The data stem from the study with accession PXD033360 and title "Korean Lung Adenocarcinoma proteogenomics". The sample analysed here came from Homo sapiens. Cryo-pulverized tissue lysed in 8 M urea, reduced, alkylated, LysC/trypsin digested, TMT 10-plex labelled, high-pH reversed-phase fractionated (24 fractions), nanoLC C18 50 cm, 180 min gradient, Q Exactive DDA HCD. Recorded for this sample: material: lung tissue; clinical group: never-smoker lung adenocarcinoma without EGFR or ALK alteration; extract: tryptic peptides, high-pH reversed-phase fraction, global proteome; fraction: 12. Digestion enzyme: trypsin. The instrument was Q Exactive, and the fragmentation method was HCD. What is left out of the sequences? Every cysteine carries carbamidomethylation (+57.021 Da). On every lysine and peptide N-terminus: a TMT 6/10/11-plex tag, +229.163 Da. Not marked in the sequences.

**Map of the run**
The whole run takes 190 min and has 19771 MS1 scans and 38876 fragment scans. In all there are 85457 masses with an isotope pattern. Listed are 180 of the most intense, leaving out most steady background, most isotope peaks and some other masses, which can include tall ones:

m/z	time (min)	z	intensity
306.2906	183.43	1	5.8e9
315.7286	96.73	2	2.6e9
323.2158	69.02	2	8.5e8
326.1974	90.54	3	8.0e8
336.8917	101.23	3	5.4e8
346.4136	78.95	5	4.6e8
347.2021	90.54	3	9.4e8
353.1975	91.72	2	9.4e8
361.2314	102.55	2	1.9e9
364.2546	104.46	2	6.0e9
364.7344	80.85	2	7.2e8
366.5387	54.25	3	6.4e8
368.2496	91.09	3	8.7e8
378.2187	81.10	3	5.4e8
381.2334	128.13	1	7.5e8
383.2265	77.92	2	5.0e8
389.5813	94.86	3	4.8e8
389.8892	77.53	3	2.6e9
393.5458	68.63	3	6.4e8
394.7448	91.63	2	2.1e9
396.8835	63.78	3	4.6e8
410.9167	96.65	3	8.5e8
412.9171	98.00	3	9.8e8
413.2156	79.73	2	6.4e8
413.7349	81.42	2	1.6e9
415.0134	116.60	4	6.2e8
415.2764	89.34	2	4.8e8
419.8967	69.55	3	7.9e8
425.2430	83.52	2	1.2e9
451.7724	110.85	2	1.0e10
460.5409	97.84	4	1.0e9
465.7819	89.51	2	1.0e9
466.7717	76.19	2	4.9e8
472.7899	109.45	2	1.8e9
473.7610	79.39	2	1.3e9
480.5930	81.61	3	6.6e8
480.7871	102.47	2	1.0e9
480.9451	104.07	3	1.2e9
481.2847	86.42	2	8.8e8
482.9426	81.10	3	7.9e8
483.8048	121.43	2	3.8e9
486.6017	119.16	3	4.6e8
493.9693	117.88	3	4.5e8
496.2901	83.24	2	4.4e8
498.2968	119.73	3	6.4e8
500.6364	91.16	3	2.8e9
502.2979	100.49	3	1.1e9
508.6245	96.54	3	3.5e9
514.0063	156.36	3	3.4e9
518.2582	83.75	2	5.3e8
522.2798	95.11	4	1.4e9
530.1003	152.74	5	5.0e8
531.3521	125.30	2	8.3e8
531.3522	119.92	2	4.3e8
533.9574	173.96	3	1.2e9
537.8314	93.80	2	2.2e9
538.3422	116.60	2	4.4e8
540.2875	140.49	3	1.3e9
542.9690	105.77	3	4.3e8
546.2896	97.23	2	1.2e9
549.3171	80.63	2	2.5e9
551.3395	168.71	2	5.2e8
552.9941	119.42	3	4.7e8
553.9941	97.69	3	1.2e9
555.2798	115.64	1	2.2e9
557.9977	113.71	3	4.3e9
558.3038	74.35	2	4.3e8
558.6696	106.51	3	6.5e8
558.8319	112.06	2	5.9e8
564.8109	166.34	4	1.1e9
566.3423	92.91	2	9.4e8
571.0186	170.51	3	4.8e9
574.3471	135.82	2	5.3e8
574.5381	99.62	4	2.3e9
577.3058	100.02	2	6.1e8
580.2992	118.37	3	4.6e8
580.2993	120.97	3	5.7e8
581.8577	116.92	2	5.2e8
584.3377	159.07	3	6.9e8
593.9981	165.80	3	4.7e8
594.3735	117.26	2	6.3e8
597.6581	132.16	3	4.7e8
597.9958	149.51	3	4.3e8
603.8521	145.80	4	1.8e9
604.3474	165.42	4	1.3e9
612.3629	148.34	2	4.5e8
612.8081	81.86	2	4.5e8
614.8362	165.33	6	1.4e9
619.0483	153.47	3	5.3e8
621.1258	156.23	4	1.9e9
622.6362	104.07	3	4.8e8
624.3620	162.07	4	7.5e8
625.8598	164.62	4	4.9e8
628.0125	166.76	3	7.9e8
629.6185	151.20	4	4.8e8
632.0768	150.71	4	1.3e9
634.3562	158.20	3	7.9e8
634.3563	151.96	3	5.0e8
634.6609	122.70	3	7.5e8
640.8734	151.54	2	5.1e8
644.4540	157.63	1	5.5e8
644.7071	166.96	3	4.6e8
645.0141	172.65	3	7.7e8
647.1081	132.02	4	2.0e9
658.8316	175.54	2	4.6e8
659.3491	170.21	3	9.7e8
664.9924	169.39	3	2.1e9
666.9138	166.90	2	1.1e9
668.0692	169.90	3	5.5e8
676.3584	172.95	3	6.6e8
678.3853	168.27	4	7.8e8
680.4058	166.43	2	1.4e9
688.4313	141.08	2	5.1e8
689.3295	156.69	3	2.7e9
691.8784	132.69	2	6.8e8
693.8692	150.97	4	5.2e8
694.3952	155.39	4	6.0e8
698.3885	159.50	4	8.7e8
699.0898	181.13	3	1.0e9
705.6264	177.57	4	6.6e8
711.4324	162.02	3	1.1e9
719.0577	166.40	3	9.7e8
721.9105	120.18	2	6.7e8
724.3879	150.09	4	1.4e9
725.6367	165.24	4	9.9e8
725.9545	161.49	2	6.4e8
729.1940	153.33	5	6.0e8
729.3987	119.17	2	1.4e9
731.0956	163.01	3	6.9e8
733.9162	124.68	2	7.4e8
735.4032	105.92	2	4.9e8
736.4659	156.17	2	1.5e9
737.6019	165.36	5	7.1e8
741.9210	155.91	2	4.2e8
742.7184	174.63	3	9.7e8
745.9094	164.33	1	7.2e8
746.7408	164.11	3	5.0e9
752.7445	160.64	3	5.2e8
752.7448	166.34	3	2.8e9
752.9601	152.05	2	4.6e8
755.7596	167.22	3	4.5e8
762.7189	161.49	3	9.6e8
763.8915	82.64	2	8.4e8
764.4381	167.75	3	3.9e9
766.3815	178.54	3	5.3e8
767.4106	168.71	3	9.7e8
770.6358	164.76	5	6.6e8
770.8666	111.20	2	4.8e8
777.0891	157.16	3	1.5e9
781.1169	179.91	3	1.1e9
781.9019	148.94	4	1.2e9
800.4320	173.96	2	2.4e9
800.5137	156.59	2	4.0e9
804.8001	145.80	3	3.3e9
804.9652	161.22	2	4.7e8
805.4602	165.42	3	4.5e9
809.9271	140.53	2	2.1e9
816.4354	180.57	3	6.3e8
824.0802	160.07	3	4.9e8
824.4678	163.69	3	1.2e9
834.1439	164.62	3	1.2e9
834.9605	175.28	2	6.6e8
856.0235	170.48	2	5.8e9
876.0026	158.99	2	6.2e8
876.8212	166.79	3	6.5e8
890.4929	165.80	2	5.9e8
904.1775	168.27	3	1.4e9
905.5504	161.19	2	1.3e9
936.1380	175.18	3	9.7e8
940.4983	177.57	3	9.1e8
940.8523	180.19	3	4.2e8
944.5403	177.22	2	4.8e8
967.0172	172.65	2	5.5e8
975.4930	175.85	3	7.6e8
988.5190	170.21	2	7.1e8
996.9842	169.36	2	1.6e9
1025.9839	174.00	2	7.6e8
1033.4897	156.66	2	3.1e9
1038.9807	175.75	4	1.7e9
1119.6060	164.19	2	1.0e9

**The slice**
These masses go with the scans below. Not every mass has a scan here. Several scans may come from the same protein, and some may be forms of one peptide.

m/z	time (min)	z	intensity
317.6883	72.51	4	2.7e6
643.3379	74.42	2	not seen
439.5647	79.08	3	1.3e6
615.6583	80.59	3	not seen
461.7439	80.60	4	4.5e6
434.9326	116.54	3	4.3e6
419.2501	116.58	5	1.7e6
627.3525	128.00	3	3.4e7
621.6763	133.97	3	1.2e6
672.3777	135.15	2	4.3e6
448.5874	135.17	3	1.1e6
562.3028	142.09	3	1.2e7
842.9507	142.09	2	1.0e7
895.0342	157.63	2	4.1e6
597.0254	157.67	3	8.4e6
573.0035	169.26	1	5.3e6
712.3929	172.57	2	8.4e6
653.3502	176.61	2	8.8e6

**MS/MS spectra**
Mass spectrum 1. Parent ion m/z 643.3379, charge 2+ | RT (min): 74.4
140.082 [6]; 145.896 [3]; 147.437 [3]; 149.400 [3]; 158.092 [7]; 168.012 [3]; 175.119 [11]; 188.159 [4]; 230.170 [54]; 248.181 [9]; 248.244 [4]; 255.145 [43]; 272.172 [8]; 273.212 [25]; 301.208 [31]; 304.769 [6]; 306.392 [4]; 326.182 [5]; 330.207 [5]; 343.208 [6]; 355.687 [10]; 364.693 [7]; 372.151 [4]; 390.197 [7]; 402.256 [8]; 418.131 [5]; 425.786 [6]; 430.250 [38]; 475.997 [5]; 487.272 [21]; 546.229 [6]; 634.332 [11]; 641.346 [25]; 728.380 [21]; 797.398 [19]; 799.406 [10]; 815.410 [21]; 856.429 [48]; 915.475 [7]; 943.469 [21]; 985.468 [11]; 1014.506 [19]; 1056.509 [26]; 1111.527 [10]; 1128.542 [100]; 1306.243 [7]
What each peak is:
m/z 175.119: y(1)
m/z 272.172: y(2)
m/z 343.208: y(3)
m/z 799.406: y(8)
m/z 856.429: y(9)
m/z 985.468: y(10)
m/z 301.208: b(1)
m/z 430.250: b(2)
m/z 487.272: b(3)
m/z 641.346: b(5)
m/z 728.380: b(6)
m/z 815.410: b(7)
m/z 943.469: b(8)
m/z 1014.506: b(9)
m/z 158.092: y(1)-NH3
m/z 255.145: y(2)-NH3
m/z 326.182: y(3)-NH3
m/z 797.398: b(7)-H2O
m/z 273.212: a(1)
m/z 402.256: a(2)
m/z 915.475: a(8)
m/z 634.332: prec-H2O^2
m/z 230.170: intact tag
Best candidate: AEGPGSSQAPR
Confidence: almost certain
Close rivals: none found

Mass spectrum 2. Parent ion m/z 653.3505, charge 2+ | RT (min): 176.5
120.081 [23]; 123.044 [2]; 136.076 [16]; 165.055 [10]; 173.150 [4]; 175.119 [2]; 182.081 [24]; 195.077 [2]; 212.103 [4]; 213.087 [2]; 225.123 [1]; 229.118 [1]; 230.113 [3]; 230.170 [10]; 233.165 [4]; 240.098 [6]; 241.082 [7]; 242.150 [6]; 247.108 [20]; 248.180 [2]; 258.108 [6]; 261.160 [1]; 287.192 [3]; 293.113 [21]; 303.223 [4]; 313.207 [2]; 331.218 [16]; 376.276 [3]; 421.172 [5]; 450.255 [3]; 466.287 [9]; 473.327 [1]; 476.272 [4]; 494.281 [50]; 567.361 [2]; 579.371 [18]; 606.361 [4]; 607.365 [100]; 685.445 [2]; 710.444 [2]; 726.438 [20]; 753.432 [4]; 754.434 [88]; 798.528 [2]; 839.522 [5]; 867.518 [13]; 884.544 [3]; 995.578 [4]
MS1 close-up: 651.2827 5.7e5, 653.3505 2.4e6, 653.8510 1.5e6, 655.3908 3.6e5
What each peak is:
m/z 182.081: y(1)
m/z 331.218: b(1)
m/z 494.281: b(2)
m/z 607.365: b(3)
m/z 754.434: b(4)
m/z 867.518: b(5)
m/z 995.578: b(6)
m/z 293.113: y(2)-H2O
m/z 421.172: y(3)-H2O
m/z 476.272: b(2)-H2O
m/z 303.223: a(1)
m/z 466.287: a(2)
m/z 579.371: a(3)
m/z 726.438: a(4)
m/z 839.522: a(5)
m/z 230.113: int QE-CO
m/z 233.165: int LF-CO
m/z 240.098: int QE-H2O
m/z 242.150: int LQ
m/z 258.108: int QE
m/z 261.160: int LF
m/z 120.081: imm. F
m/z 136.076: imm. Y
m/z 230.170: intact tag
Best candidate: TYLFLQEY
Confidence: almost certain
Close rivals: none found

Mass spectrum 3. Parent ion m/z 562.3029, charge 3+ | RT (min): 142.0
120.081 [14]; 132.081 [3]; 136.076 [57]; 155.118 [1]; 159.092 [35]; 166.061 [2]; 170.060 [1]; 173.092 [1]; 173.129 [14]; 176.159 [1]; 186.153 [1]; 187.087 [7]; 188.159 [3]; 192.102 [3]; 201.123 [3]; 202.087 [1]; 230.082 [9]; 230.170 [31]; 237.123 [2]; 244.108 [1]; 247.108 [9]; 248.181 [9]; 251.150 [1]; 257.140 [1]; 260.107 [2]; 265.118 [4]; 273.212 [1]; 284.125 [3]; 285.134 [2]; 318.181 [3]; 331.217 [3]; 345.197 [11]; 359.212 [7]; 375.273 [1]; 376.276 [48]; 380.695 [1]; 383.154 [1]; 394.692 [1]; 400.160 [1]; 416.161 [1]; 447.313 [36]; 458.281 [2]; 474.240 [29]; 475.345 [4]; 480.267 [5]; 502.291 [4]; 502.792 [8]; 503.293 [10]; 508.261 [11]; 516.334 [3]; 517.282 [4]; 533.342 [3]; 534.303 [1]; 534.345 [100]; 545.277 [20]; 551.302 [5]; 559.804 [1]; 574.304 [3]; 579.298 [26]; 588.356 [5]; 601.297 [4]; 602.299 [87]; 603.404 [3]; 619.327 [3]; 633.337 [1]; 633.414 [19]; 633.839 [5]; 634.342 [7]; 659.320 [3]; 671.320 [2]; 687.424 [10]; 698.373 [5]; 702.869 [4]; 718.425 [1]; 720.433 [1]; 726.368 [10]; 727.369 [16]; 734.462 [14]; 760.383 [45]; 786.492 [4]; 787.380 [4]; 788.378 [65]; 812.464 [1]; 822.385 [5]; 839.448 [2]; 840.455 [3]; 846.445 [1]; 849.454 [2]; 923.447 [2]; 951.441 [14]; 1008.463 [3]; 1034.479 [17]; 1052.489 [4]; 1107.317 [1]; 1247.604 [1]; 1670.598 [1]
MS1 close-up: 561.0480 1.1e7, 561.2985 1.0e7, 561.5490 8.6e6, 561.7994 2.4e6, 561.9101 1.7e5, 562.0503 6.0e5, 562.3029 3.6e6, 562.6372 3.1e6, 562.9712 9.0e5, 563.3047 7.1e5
What each peak is:
m/z 376.276: y(1)
m/z 447.313: y(2)
m/z 534.345: y(3)
m/z 633.414: y(4)
m/z 734.462: y(5)
m/z 359.212: b(1)
m/z 474.240: b(2)
m/z 545.277: b(3)
m/z 602.299: b(4)
m/z 788.378: b(5)
m/z 951.441: b(6)
m/z 1052.489: b(7)
m/z 516.334: y(3)-H2O
m/z 1034.479: b(7)-H2O
m/z 331.217: a(1)
m/z 517.282: a(3)
m/z 574.304: a(4)
m/z 760.383: a(5)
m/z 923.447: a(6)
m/z 173.129: int TV-CO
m/z 201.123: int TV
m/z 237.123: int YT-CO
m/z 244.108: int GW
m/z 247.108: int YT-H2O
m/z 265.118: int YT
m/z 136.076: imm. Y
m/z 159.092: imm. W
m/z 230.170: intact tag
Best candidate: EDAGWYTVSAK
Confidence: almost certain
Close rivals: none found
Probably mixed in: DYAFIHFDERDGAVK (4+, m/z 561.05): y(2) 475.345, b(2) 508.261, b(3) 579.298, y(4) 603.404, y(5) 718.425, b(4) 726.368, b(5) 839.448

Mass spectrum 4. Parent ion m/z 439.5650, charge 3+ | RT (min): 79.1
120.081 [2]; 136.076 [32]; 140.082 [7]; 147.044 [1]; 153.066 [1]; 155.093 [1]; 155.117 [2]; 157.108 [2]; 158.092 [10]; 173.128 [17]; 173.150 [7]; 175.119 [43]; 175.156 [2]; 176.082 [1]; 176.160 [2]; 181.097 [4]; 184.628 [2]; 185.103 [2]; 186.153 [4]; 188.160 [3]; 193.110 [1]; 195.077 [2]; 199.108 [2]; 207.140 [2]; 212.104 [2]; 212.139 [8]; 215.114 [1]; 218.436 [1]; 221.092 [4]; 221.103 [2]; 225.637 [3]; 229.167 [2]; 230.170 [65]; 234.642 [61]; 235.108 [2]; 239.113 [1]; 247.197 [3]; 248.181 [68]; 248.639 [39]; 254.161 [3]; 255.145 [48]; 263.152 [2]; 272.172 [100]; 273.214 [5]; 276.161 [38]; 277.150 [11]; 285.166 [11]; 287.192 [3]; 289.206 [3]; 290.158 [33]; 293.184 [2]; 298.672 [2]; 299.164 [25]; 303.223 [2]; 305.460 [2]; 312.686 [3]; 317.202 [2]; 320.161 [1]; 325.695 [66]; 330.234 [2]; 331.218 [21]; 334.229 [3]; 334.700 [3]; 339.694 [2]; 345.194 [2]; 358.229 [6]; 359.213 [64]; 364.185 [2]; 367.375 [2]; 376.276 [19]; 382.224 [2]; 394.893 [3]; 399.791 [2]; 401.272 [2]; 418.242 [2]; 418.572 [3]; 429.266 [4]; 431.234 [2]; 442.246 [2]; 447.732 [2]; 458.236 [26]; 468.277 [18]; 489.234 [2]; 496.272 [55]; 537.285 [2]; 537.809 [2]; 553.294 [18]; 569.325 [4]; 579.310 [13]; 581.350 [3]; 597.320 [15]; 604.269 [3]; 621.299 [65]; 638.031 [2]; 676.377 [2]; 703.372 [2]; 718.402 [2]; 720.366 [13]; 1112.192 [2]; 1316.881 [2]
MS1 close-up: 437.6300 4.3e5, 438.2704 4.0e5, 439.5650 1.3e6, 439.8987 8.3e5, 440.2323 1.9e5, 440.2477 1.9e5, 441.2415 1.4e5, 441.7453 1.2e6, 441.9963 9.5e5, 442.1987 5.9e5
What each peak is:
m/z 175.119: y(1)
m/z 272.172: y(2)
m/z 458.236: y(4)
m/z 621.299: y(5)
m/z 720.366: y(6)
m/z 320.161: y(8)^3
m/z 359.213: b(1)
m/z 496.272: b(2)
m/z 248.639: b(2)^2
m/z 597.320: b(3)
m/z 299.164: b(3)^2
m/z 157.108: y(1)-H2O
m/z 158.092: y(1)-NH3
m/z 254.161: y(2)-H2O
m/z 255.145: y(2)-NH3
m/z 604.269: y(5)-NH3
m/z 579.310: b(3)-H2O
m/z 290.158: b(3)-H2O^2
m/z 339.694: b(4)-H2O^2
m/z 331.218: a(1)
m/z 468.277: a(2)
m/z 569.325: a(3)
m/z 221.092: int YG
m/z 221.103: int HT-H2O
m/z 239.113: int HT
m/z 364.185: int TVY
m/z 136.076: imm. Y
m/z 230.170: intact tag
Best candidate: EHTVYGEPR
Confidence: almost certain
Close rivals: none found

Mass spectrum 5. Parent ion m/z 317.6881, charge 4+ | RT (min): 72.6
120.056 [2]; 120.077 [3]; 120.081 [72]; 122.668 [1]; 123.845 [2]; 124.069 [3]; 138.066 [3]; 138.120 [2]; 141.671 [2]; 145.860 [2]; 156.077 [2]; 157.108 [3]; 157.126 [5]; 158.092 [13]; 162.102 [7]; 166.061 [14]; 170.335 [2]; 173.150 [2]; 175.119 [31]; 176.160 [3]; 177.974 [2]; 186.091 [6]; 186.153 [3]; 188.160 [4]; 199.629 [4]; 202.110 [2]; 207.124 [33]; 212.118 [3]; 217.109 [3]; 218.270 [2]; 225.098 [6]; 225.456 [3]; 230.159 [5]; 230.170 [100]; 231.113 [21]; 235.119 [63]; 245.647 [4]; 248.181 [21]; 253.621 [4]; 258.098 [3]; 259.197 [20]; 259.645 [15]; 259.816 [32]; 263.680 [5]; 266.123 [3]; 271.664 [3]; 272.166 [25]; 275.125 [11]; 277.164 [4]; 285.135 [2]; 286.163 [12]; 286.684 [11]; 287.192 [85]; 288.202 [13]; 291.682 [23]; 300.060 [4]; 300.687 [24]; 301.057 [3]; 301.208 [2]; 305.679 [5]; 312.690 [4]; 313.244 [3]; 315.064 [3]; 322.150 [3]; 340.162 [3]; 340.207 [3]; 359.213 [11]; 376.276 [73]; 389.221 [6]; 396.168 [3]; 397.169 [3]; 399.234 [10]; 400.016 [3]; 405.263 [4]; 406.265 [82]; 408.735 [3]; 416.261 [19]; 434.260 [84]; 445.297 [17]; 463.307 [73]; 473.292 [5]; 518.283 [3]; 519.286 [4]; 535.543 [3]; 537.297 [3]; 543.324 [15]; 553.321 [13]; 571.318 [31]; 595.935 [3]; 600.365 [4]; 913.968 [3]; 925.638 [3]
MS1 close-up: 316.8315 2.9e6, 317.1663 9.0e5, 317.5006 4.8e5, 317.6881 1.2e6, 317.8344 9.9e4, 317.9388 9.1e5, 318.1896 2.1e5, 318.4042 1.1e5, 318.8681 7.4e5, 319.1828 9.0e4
What each peak is:
m/z 376.276: y(1)
m/z 463.307: y(2)
m/z 600.365: y(3)
m/z 300.687: y(3)^2
m/z 287.192: b(1)
m/z 434.260: b(2)
m/z 571.318: b(3)
m/z 286.163: b(3)^2
m/z 445.297: y(2)-H2O
m/z 291.682: y(3)-H2O^2
m/z 340.207: y(4)-H2O^2
m/z 408.735: y(5)-H2O^2
m/z 259.197: a(1)
m/z 406.265: a(2)
m/z 543.324: a(3)
m/z 207.124: int HP-CO
m/z 225.098: int HS
m/z 235.119: int HP
m/z 285.135: int FH
m/z 322.150: int PHS
m/z 120.081: imm. F
m/z 230.170: intact tag
Best candidate: GFHPHSK
Confidence: highly likely
Close rivals: none found

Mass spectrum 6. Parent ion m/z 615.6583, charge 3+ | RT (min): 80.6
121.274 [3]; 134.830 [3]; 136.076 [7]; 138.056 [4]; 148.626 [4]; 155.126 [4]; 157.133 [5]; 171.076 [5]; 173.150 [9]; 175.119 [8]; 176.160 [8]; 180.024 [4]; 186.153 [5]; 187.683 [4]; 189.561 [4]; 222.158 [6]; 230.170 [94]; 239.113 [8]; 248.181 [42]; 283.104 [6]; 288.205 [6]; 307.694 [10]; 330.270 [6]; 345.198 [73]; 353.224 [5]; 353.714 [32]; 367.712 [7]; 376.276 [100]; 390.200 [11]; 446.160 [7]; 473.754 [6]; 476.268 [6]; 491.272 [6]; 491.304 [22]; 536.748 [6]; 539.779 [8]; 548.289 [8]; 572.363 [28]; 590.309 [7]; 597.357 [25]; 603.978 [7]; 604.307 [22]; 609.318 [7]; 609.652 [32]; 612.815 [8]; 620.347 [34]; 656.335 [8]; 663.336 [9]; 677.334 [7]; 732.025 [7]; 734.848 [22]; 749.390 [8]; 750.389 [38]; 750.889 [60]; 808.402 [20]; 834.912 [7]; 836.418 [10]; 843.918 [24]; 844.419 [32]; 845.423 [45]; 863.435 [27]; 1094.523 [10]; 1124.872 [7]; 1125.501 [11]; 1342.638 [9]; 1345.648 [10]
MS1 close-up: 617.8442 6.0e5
What each peak is:
m/z 376.276: y(1)
m/z 491.304: y(2)
m/z 620.347: y(3)
m/z 749.390: y(4)
m/z 863.435: y(5)
m/z 750.389: y(10)^2
m/z 345.198: b(1)
m/z 307.694: b(3)^2
m/z 491.272: b(6)^2
m/z 548.289: b(7)^2
m/z 612.815: b(8)^2
m/z 677.334: b(9)^2
m/z 734.848: b(10)^2
m/z 845.423: y(5)-H2O
m/z 597.357: b(3)-NH3
m/z 367.712: b(4)-NH3^2
m/z 539.779: b(7)-NH3^2
m/z 604.307: b(8)-NH3^2
m/z 609.318: prec-H2O^3
m/z 609.652: prec-NH3^3
m/z 239.113: int HT
m/z 230.170: intact tag
m/z 750.889: y(10)^2 13C
Best candidate: DLRHTENEEDK isolated at M+1
Confidence: almost certain
Close rivals: none found

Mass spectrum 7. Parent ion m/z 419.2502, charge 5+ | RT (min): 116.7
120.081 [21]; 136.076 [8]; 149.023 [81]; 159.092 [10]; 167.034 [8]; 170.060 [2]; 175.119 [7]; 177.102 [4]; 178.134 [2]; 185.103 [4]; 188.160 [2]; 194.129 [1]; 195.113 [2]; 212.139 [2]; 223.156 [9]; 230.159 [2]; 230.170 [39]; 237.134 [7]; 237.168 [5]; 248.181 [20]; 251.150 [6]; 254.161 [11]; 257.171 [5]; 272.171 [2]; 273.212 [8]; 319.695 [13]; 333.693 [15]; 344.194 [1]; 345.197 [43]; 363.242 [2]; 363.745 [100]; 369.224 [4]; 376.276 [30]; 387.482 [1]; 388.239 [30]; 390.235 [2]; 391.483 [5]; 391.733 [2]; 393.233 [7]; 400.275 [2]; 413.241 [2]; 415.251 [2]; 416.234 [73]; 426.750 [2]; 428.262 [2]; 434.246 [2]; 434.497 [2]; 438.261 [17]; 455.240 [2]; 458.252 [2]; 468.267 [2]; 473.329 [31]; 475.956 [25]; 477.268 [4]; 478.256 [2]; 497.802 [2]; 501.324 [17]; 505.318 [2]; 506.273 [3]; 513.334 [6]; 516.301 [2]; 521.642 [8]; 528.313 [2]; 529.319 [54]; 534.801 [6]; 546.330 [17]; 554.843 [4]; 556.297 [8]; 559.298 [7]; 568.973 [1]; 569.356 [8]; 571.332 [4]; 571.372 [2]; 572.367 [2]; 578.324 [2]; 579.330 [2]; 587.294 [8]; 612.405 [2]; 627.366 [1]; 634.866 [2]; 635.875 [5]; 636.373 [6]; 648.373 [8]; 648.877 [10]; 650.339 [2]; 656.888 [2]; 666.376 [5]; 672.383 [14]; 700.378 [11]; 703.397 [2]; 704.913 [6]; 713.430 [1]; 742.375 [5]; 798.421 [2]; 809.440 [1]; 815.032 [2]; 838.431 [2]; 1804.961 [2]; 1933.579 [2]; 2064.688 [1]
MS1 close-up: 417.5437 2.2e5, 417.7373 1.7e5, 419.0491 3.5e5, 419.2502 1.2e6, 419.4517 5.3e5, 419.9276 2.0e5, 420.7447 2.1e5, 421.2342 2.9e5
What each peak is:
m/z 376.276: y(1)
m/z 473.329: y(2)
m/z 237.168: y(2)^2
m/z 363.745: y(4)^2
m/z 428.262: y(5)^2
m/z 554.843: y(7)^2
m/z 656.888: y(9)^2
m/z 438.261: y(9)^3
m/z 713.430: y(10)^2
m/z 475.956: y(10)^3
m/z 521.642: y(11)^3
m/z 345.197: b(1)
m/z 416.234: b(2)
m/z 529.319: b(3)
m/z 666.376: b(4)
m/z 333.693: b(4)^2
m/z 390.235: b(5)^2
m/z 612.405: y(3)-NH3
m/z 497.802: y(6)-NH3^2
m/z 546.330: y(7)-NH3^2
m/z 704.913: y(10)-NH3^2
m/z 648.373: b(4)-H2O
m/z 388.239: a(2)
m/z 501.324: a(3)
m/z 223.156: int LH-CO
m/z 251.150: int LH
m/z 254.161: int PR
m/z 455.240: int HLGF
m/z 458.252: int GFPR
m/z 120.081: imm. F
m/z 230.170: intact tag
Best candidate: DALHLGFPREPRPK isolated at M+1
Confidence: almost certain
Close rivals: none found

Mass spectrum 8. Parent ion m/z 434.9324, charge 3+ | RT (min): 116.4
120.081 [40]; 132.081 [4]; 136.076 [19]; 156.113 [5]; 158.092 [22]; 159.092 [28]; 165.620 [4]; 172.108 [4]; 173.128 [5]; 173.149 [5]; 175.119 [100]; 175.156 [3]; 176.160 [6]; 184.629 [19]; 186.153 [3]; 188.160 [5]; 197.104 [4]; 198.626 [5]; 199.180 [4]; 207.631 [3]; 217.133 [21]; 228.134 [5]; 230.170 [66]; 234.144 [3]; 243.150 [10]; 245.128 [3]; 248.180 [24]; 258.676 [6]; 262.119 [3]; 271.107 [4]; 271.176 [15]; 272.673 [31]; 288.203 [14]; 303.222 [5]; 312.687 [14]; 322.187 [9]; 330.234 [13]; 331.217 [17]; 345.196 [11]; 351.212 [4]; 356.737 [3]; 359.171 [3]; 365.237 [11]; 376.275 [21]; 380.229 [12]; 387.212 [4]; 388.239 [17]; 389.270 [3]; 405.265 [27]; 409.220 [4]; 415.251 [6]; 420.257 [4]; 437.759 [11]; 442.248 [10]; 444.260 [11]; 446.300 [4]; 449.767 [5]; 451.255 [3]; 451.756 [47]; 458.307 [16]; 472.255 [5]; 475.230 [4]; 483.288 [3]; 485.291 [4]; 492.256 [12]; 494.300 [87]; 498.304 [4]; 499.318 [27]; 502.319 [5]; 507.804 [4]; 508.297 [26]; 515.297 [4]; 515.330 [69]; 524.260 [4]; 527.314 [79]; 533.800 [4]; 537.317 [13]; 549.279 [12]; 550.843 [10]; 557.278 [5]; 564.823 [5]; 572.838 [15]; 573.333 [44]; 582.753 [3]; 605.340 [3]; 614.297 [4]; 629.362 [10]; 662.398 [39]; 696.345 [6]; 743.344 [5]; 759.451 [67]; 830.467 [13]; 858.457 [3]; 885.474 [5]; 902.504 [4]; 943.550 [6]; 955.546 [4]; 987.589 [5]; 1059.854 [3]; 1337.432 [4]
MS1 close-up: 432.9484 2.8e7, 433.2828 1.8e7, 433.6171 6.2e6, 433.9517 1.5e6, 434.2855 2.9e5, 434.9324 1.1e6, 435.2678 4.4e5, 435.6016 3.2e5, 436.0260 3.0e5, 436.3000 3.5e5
What each peak is:
m/z 175.119: y(1)
m/z 288.203: y(2)
m/z 458.307: y(4)
m/z 515.330: y(5)
m/z 662.398: y(6)
m/z 759.451: y(7)
m/z 380.229: y(7)^2
m/z 331.217: b(1)
m/z 388.239: b(2)
m/z 272.673: b(3)^2
m/z 902.504: b(7)
m/z 451.756: b(7)^2
m/z 508.297: b(8)^2
m/z 158.092: y(1)-NH3
m/z 271.176: y(2)-NH3
m/z 498.304: y(5)-NH3
m/z 449.767: y(8)-NH3^2
m/z 955.546: y(9)-NH3
m/z 527.314: b(3)-NH3
m/z 312.687: b(4)-NH3^2
m/z 885.474: b(7)-NH3
m/z 303.222: a(1)
m/z 217.133: int PF-CO
m/z 228.134: int GGL
m/z 245.128: int PF
m/z 262.119: int FGG
m/z 359.171: int PFGG
m/z 472.255: int PFGGL
m/z 120.081: imm. F
m/z 230.170: intact tag
Best candidate: TGRPFGGLIR
Confidence: almost certain
Close rivals: none found

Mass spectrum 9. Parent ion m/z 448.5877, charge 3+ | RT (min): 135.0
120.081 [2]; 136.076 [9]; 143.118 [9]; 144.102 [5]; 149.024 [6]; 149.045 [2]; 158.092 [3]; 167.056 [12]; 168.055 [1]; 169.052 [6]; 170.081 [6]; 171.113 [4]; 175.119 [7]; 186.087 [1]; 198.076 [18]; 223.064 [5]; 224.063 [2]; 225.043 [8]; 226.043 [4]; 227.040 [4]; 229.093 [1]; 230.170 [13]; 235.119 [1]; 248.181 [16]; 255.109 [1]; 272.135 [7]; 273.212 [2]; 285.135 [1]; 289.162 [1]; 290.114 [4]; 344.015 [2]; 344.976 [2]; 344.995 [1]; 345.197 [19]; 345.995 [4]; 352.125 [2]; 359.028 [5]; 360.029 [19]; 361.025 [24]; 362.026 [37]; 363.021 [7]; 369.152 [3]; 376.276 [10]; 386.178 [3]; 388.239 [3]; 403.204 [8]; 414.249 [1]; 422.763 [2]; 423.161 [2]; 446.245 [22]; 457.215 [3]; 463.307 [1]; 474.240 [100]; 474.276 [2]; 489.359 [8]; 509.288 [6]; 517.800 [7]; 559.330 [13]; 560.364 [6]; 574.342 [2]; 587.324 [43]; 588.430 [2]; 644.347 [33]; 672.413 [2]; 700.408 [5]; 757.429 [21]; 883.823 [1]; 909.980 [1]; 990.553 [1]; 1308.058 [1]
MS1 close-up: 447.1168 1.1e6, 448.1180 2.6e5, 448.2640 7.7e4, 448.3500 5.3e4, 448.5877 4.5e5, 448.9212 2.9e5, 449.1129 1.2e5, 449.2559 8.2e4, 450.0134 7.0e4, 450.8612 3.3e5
What each peak is:
m/z 175.119: y(1)
m/z 289.162: y(2)
m/z 403.204: y(3)
m/z 644.347: y(6)
m/z 345.197: b(1)
m/z 474.240: b(2)
m/z 587.324: b(3)
m/z 700.408: b(4)
m/z 757.429: b(5)
m/z 158.092: y(1)-NH3
m/z 272.135: y(2)-NH3
m/z 386.178: y(3)-NH3
m/z 457.215: y(4)-NH3
m/z 446.245: a(2)
m/z 559.330: a(3)
m/z 672.413: a(4)
m/z 143.118: int LG-CO
m/z 171.113: int LG
m/z 186.087: int AN
m/z 229.093: int NN
m/z 230.170: intact tag
Best candidate: DEILGIANNR
Confidence: almost certain
Close rivals: none found

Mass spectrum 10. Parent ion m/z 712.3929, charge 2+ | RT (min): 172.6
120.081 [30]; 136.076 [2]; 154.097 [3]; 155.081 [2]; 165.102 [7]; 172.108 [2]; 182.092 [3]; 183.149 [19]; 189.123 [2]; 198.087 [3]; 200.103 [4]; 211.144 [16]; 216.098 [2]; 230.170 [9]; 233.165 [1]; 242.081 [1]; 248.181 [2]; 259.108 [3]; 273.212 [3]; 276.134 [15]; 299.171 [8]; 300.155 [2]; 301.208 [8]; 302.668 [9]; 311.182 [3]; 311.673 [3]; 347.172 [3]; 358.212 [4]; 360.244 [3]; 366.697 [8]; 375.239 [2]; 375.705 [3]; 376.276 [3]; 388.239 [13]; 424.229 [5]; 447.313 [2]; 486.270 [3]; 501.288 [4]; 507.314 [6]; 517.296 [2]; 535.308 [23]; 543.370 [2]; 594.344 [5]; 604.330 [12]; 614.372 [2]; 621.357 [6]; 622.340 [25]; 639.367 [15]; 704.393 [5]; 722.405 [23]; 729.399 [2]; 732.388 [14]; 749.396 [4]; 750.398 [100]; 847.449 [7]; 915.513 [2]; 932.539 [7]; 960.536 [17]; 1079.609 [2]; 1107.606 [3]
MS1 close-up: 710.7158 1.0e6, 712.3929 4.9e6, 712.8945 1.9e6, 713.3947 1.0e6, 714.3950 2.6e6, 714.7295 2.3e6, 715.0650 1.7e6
What each peak is:
m/z 189.123: y(2)
m/z 301.208: b(1)
m/z 388.239: b(2)
m/z 535.308: b(3)
m/z 622.340: b(4)
m/z 750.398: b(5)
m/z 847.449: b(6)
m/z 960.536: b(7)
m/z 1107.606: b(8)
m/z 299.171: y(3)-H2O
m/z 300.155: y(3)-NH3
m/z 517.296: b(3)-H2O
m/z 604.330: b(4)-H2O
m/z 732.388: b(5)-H2O
m/z 273.212: a(1)
m/z 360.244: a(2)
m/z 507.314: a(3)
m/z 594.344: a(4)
m/z 722.405: a(5)
m/z 932.539: a(7)
m/z 1079.609: a(8)
m/z 172.108: int QA-CO
m/z 183.149: int PL-CO
m/z 198.087: int SQ-H2O
m/z 200.103: int QA
m/z 211.144: int PL
m/z 216.098: int SQ
m/z 276.134: int FQ
m/z 347.172: int FQA
m/z 358.212: int PLF
m/z 486.270: int QPLF
m/z 120.081: imm. F
m/z 230.170: intact tag
Best candidate: ASFSQPLFQAV
Confidence: almost certain
Close rivals: none found

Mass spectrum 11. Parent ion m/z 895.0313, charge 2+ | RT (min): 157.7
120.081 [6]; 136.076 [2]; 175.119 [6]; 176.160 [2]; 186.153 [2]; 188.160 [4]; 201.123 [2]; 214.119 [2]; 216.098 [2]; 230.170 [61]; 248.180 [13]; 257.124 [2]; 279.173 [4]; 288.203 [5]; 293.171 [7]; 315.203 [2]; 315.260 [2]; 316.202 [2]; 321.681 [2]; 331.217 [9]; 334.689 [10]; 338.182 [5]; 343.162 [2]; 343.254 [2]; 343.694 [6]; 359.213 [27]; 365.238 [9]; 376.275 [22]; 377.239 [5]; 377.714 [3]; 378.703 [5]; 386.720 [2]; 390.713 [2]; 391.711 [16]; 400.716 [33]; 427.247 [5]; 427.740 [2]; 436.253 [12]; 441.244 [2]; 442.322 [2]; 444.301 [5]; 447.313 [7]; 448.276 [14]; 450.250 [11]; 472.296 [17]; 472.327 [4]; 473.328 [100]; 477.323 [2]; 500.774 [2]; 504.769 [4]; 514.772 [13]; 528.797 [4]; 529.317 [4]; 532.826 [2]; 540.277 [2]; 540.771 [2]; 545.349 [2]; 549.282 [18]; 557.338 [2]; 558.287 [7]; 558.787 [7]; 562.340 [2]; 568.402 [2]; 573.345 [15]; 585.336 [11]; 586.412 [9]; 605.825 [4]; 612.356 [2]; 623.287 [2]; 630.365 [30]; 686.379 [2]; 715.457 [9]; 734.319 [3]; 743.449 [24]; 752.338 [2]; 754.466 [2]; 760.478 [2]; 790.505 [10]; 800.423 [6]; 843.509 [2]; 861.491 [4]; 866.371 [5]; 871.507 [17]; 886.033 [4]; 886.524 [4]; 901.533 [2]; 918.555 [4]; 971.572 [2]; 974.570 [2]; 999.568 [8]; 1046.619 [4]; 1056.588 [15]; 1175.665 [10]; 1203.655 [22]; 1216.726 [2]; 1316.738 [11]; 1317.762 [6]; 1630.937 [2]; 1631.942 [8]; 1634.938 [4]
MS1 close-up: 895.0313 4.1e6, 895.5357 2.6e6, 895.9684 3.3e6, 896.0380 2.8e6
What each peak is:
m/z 376.275: y(1)
m/z 473.328: y(2)
m/z 586.412: y(3)
m/z 790.505: y(5)
m/z 918.555: y(6)
m/z 1046.619: y(7)
m/z 1216.726: y(9)
m/z 1317.762: y(10)
m/z 359.213: b(1)
m/z 472.296: b(2)
m/z 573.345: b(3)
m/z 630.365: b(4)
m/z 743.449: b(5)
m/z 871.507: b(6)
m/z 999.568: b(7)
m/z 1056.588: b(8)
m/z 1203.655: b(9)
m/z 1316.738: b(10)
m/z 568.402: y(3)-H2O
m/z 901.533: y(6)-NH3
m/z 612.356: b(4)-H2O
m/z 331.217: a(1)
m/z 444.301: a(2)
m/z 545.349: a(3)
m/z 715.457: a(5)
m/z 843.509: a(6)
m/z 971.572: a(7)
m/z 1175.665: a(9)
m/z 886.033: prec-H2O^2
m/z 886.524: prec-NH3^2
m/z 257.124: int QQ
m/z 120.081: imm. F
m/z 230.170: intact tag
Best candidate: ELTGIQQGFLPK
Confidence: almost certain
Close rivals: none found

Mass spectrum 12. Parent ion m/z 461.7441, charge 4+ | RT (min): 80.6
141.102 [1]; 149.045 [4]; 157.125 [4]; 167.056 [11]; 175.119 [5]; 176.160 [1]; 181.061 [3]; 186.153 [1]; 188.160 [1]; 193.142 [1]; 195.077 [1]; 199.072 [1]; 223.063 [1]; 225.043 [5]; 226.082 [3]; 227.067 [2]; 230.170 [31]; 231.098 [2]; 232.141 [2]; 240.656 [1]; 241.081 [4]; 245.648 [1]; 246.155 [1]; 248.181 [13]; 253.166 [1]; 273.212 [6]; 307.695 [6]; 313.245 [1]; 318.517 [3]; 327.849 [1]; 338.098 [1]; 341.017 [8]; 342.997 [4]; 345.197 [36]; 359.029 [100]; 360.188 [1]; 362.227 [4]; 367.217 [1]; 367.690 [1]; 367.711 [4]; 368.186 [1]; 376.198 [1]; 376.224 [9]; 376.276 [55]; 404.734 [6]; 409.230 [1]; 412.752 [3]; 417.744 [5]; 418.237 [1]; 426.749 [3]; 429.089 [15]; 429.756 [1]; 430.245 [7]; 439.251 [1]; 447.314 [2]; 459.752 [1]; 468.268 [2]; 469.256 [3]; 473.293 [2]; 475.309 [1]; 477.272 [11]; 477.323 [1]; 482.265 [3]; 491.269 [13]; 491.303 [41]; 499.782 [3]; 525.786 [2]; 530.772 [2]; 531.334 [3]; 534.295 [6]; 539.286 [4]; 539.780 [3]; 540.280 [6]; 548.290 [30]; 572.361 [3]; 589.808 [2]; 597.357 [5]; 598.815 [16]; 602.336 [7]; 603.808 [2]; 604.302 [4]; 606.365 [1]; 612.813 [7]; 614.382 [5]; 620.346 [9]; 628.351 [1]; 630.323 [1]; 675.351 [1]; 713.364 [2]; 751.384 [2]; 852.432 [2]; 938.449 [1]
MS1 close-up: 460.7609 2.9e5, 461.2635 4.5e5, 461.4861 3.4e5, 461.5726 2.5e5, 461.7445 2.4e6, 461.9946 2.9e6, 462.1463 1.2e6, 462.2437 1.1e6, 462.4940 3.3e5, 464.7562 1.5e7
What each peak is:
m/z 376.276: y(1)
m/z 491.303: y(2)
m/z 246.155: y(2)^2
m/z 620.346: y(3)
m/z 345.197: b(1)
m/z 614.382: b(3)
m/z 307.695: b(3)^2
m/z 376.224: b(4)^2
m/z 426.749: b(5)^2
m/z 491.269: b(6)^2
m/z 327.849: b(6)^3
m/z 548.290: b(7)^2
m/z 612.813: b(8)^2
m/z 473.293: y(2)-H2O
m/z 602.336: y(3)-H2O
m/z 597.357: b(3)-NH3
m/z 367.217: b(4)-H2O^2
m/z 367.711: b(4)-NH3^2
m/z 417.744: b(5)-H2O^2
m/z 418.237: b(5)-NH3^2
m/z 482.265: b(6)-H2O^2
m/z 539.286: b(7)-H2O^2
m/z 539.780: b(7)-NH3^2
m/z 603.808: b(8)-H2O^2
m/z 604.302: b(8)-NH3^2
m/z 231.098: int TE
m/z 230.170: intact tag
Best candidate: DLRHTENEEDK
Confidence: almost certain
Close rivals: none found

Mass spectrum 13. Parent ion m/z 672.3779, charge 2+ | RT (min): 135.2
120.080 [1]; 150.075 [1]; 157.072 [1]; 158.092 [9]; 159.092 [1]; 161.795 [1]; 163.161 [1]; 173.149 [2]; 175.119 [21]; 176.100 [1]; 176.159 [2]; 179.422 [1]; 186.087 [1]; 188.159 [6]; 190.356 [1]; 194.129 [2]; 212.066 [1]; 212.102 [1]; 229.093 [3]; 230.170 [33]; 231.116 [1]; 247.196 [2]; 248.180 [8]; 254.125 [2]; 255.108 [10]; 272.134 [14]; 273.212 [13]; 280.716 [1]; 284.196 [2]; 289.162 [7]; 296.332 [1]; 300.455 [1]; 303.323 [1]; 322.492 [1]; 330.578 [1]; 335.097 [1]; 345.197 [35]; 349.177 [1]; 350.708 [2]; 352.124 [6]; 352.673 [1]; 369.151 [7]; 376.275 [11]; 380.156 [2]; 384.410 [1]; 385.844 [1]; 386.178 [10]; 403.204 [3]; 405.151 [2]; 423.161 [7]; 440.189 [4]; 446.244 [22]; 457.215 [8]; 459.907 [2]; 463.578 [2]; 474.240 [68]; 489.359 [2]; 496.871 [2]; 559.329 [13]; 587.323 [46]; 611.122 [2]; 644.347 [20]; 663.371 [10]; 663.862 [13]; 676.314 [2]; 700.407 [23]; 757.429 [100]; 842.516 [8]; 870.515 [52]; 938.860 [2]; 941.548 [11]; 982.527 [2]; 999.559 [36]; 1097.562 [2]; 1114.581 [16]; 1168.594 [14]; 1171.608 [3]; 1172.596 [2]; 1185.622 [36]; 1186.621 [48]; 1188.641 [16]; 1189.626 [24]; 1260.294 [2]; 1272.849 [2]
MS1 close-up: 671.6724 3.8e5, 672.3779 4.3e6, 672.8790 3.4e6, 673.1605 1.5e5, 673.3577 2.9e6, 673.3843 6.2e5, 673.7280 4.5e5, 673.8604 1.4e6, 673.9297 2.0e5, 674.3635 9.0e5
Same neutral mass as scan 9, in a different charge state and at about the same time. Recurring here: scan 9's b(2), b(3), b(4), b(5), y(1), y(2), y(3) and y(6).
What each peak is:
m/z 175.119: y(1)
m/z 289.162: y(2)
m/z 403.204: y(3)
m/z 644.347: y(6)
m/z 999.559: y(9)
m/z 345.197: b(1)
m/z 474.240: b(2)
m/z 587.323: b(3)
m/z 700.407: b(4)
m/z 757.429: b(5)
m/z 870.515: b(6)
m/z 941.548: b(7)
m/z 158.092: y(1)-NH3
m/z 272.134: y(2)-NH3
m/z 386.178: y(3)-NH3
m/z 457.215: y(4)-NH3
m/z 982.527: y(9)-NH3
m/z 446.244: a(2)
m/z 559.329: a(3)
m/z 842.516: a(6)
m/z 663.371: prec-H2O^2
m/z 663.862: prec-NH3^2
m/z 186.087: int AN
m/z 229.093: int NN
m/z 284.196: int ILG
m/z 230.170: intact tag
Best candidate: DEILGIANNR
Confidence: almost certain
Close rivals: none found

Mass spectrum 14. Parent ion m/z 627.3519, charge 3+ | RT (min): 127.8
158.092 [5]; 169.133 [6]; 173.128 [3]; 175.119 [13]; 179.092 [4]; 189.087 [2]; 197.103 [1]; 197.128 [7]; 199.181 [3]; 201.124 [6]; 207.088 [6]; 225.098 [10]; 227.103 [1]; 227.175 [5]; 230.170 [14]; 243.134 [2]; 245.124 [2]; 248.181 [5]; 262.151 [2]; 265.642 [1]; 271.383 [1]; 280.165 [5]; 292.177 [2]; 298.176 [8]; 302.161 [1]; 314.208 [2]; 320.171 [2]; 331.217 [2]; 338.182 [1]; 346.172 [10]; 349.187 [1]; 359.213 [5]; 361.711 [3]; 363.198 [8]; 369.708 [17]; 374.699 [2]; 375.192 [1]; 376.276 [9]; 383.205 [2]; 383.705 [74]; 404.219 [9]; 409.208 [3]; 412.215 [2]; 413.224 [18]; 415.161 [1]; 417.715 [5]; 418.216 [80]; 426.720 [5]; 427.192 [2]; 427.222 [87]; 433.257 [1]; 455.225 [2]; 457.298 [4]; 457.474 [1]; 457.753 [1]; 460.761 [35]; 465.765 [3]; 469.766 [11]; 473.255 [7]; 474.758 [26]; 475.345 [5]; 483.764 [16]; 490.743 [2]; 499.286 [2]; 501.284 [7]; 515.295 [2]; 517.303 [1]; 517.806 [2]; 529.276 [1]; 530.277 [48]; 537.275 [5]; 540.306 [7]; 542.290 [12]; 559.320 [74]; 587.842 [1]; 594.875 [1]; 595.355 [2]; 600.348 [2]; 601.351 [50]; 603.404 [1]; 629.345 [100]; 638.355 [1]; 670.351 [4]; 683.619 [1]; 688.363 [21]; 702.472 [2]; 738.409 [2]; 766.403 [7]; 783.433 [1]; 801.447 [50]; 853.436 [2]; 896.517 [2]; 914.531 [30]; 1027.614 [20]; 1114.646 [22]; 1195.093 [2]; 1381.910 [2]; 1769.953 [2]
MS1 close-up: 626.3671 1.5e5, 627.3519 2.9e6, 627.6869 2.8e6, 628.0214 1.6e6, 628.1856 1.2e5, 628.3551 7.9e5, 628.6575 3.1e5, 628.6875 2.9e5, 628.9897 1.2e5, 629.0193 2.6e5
What each peak is:
m/z 175.119: y(1)
m/z 262.151: y(2)
m/z 363.198: y(3)
m/z 559.320: y(5)
m/z 280.165: y(5)^2
m/z 688.363: y(6)
m/z 801.447: y(7)
m/z 914.531: y(8)
m/z 1027.614: y(9)
m/z 1114.646: y(10)
m/z 359.213: b(1)
m/z 473.255: b(2)
m/z 530.277: b(3)
m/z 629.345: b(4)
m/z 766.403: b(5)
m/z 383.705: b(5)^2
m/z 853.436: b(6)
m/z 427.222: b(6)^2
m/z 483.764: b(7)^2
m/z 540.306: b(8)^2
m/z 158.092: y(1)-NH3
m/z 245.124: y(2)-NH3
m/z 346.172: y(3)-NH3
m/z 542.290: y(5)-NH3
m/z 670.351: y(6)-H2O
m/z 783.433: y(7)-H2O
m/z 896.517: y(8)-H2O
m/z 374.699: b(5)-H2O^2
m/z 375.192: b(5)-NH3^2
m/z 418.216: b(6)-H2O^2
m/z 474.758: b(7)-H2O^2
m/z 587.842: b(9)-H2O^2
m/z 331.217: a(1)
m/z 601.351: a(4)
m/z 738.409: a(5)
m/z 169.133: int PV-CO
m/z 173.128: int SL-CO
m/z 189.087: int TS
m/z 197.103: int HS-CO
m/z 197.128: int PV
m/z 199.181: int LI-CO
m/z 201.124: int SL
m/z 207.088: int HS-H2O
m/z 225.098: int HS
m/z 227.103: int EP
m/z 227.175: int LI
m/z 243.134: int IE
m/z 298.176: int PVT
m/z 314.208: int SLI
m/z 320.171: int HSL-H2O
m/z 338.182: int HSL
m/z 230.170: intact tag
Best candidate: ENGVHSLIIEPVTSR
Confidence: almost certain
Close rivals: none found

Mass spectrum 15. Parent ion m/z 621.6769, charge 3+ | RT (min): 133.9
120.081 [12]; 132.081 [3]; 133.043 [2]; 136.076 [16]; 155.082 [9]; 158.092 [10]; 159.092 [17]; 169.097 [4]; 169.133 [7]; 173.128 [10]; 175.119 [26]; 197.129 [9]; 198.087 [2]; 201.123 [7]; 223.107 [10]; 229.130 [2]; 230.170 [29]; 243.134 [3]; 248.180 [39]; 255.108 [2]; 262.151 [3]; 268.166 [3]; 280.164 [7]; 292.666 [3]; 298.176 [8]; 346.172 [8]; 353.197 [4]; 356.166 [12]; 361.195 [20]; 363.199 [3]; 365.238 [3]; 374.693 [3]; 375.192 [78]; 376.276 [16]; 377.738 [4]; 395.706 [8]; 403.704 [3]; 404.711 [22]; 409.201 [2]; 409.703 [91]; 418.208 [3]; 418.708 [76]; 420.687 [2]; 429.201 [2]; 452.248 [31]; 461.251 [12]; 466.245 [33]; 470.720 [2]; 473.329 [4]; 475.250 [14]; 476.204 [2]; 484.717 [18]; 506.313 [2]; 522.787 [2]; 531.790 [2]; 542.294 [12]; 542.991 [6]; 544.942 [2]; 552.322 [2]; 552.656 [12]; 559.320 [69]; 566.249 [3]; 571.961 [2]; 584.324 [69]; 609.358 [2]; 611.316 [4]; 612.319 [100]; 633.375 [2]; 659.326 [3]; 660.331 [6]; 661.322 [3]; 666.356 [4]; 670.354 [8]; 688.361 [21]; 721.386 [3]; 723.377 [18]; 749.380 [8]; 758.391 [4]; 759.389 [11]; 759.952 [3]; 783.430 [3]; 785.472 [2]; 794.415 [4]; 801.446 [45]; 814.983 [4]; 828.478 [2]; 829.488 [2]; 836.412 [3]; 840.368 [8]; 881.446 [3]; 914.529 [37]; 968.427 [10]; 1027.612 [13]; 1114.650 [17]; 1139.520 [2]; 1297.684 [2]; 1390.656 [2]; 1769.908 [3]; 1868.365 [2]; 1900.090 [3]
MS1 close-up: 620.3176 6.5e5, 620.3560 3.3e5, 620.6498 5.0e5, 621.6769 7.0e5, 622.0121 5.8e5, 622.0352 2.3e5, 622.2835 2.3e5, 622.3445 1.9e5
Against scan 14, this peptide measures about 17.02 Da lighter. Shared peaks include that scan's y(3), y(5), y(5)^2, y(6), y(7), y(8), y(9) and y(10). Shifted by that mass, divided by the ion's charge: that scan's b(4) to 612.319, b(5) to 749.380, b(5)^2 to 375.192, b(6) to 836.412, b(6)^2 to 418.708.
What each peak is:
m/z 175.119: y(1)
m/z 262.151: y(2)
m/z 363.199: y(3)
m/z 559.320: y(5)
m/z 280.164: y(5)^2
m/z 688.361: y(6)
m/z 801.446: y(7)
m/z 914.529: y(8)
m/z 1027.612: y(9)
m/z 1114.650: y(10)
m/z 612.319: b(4)
m/z 749.380: b(5)
m/z 375.192: b(5)^2
m/z 836.412: b(6)
m/z 418.708: b(6)^2
m/z 475.250: b(7)^2
m/z 531.790: b(8)^2
m/z 158.092: y(1)-NH3
m/z 346.172: y(3)-NH3
m/z 542.294: y(5)-NH3
m/z 670.354: y(6)-H2O
m/z 783.430: y(7)-H2O
m/z 409.703: b(6)-H2O^2
m/z 466.245: b(7)-H2O^2
m/z 522.787: b(8)-H2O^2
m/z 584.324: a(4)
m/z 721.386: a(5)
m/z 169.133: int PV-CO
m/z 173.128: int SL-CO
m/z 197.129: int PV
m/z 201.123: int SL
m/z 243.134: int IE
m/z 298.176: int PVT
m/z 230.170: intact tag
Best candidate: EN(-nh3)GVHSLIIEPVTSR
Confidence: more likely than not
Close rivals: none found

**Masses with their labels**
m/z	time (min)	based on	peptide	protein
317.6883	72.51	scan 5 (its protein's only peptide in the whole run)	GFHPHSK	STAMBP (rests on one peptide)
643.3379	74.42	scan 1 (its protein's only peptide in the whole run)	AEGPGSSQAPR	TXLNA (rests on one peptide)
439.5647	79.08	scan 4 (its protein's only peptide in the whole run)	EHTVYGEPR	MAGEA4 (rests on one peptide)
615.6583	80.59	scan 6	DLRHTENEEDK isolated at M+1	COASY
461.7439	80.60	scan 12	DLRHTENEEDK	COASY
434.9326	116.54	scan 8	TGRPFGGLIR	SLC4A2
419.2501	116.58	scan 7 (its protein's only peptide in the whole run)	DALHLGFPREPRPK isolated at M+1	ZFP36L2 (rests on one peptide)
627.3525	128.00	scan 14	ENGVHSLIIEPVTSR	PALLD
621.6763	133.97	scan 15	EN(-nh3)GVHSLIIEPVTSR (uncertain)	PALLD, if the peptide is right
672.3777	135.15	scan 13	DEILGIANNR	FERMT3
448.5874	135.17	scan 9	DEILGIANNR	FERMT3
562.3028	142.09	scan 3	EDAGWYTVSAK	PALLD
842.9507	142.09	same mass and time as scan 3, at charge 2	EDAGWYTVSAK	PALLD
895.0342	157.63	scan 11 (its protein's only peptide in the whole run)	ELTGIQQGFLPK	BAG1 (rests on one peptide)
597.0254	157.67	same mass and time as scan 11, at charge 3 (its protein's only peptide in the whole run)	ELTGIQQGFLPK	BAG1 (rests on one peptide)
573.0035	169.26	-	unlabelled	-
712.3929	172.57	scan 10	ASFSQPLFQAV	FERMT3
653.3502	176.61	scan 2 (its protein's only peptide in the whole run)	TYLFLQEY	SERPINB3 (rests on one peptide)

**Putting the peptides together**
- Scans 3 and 14: 2 peptides of Palladin (PALLD, Q8WX93). These scans cover residues 1187-1201 and 1301-1311 of its 1383 residues. Scan 15 may belong here too.
- Scans 9, 10 and 13: 2 peptides of Fermitin family homolog 3 (FERMT3, Q86UX7). These scans cover residues 114-124 and 568-577 of its 667 residues.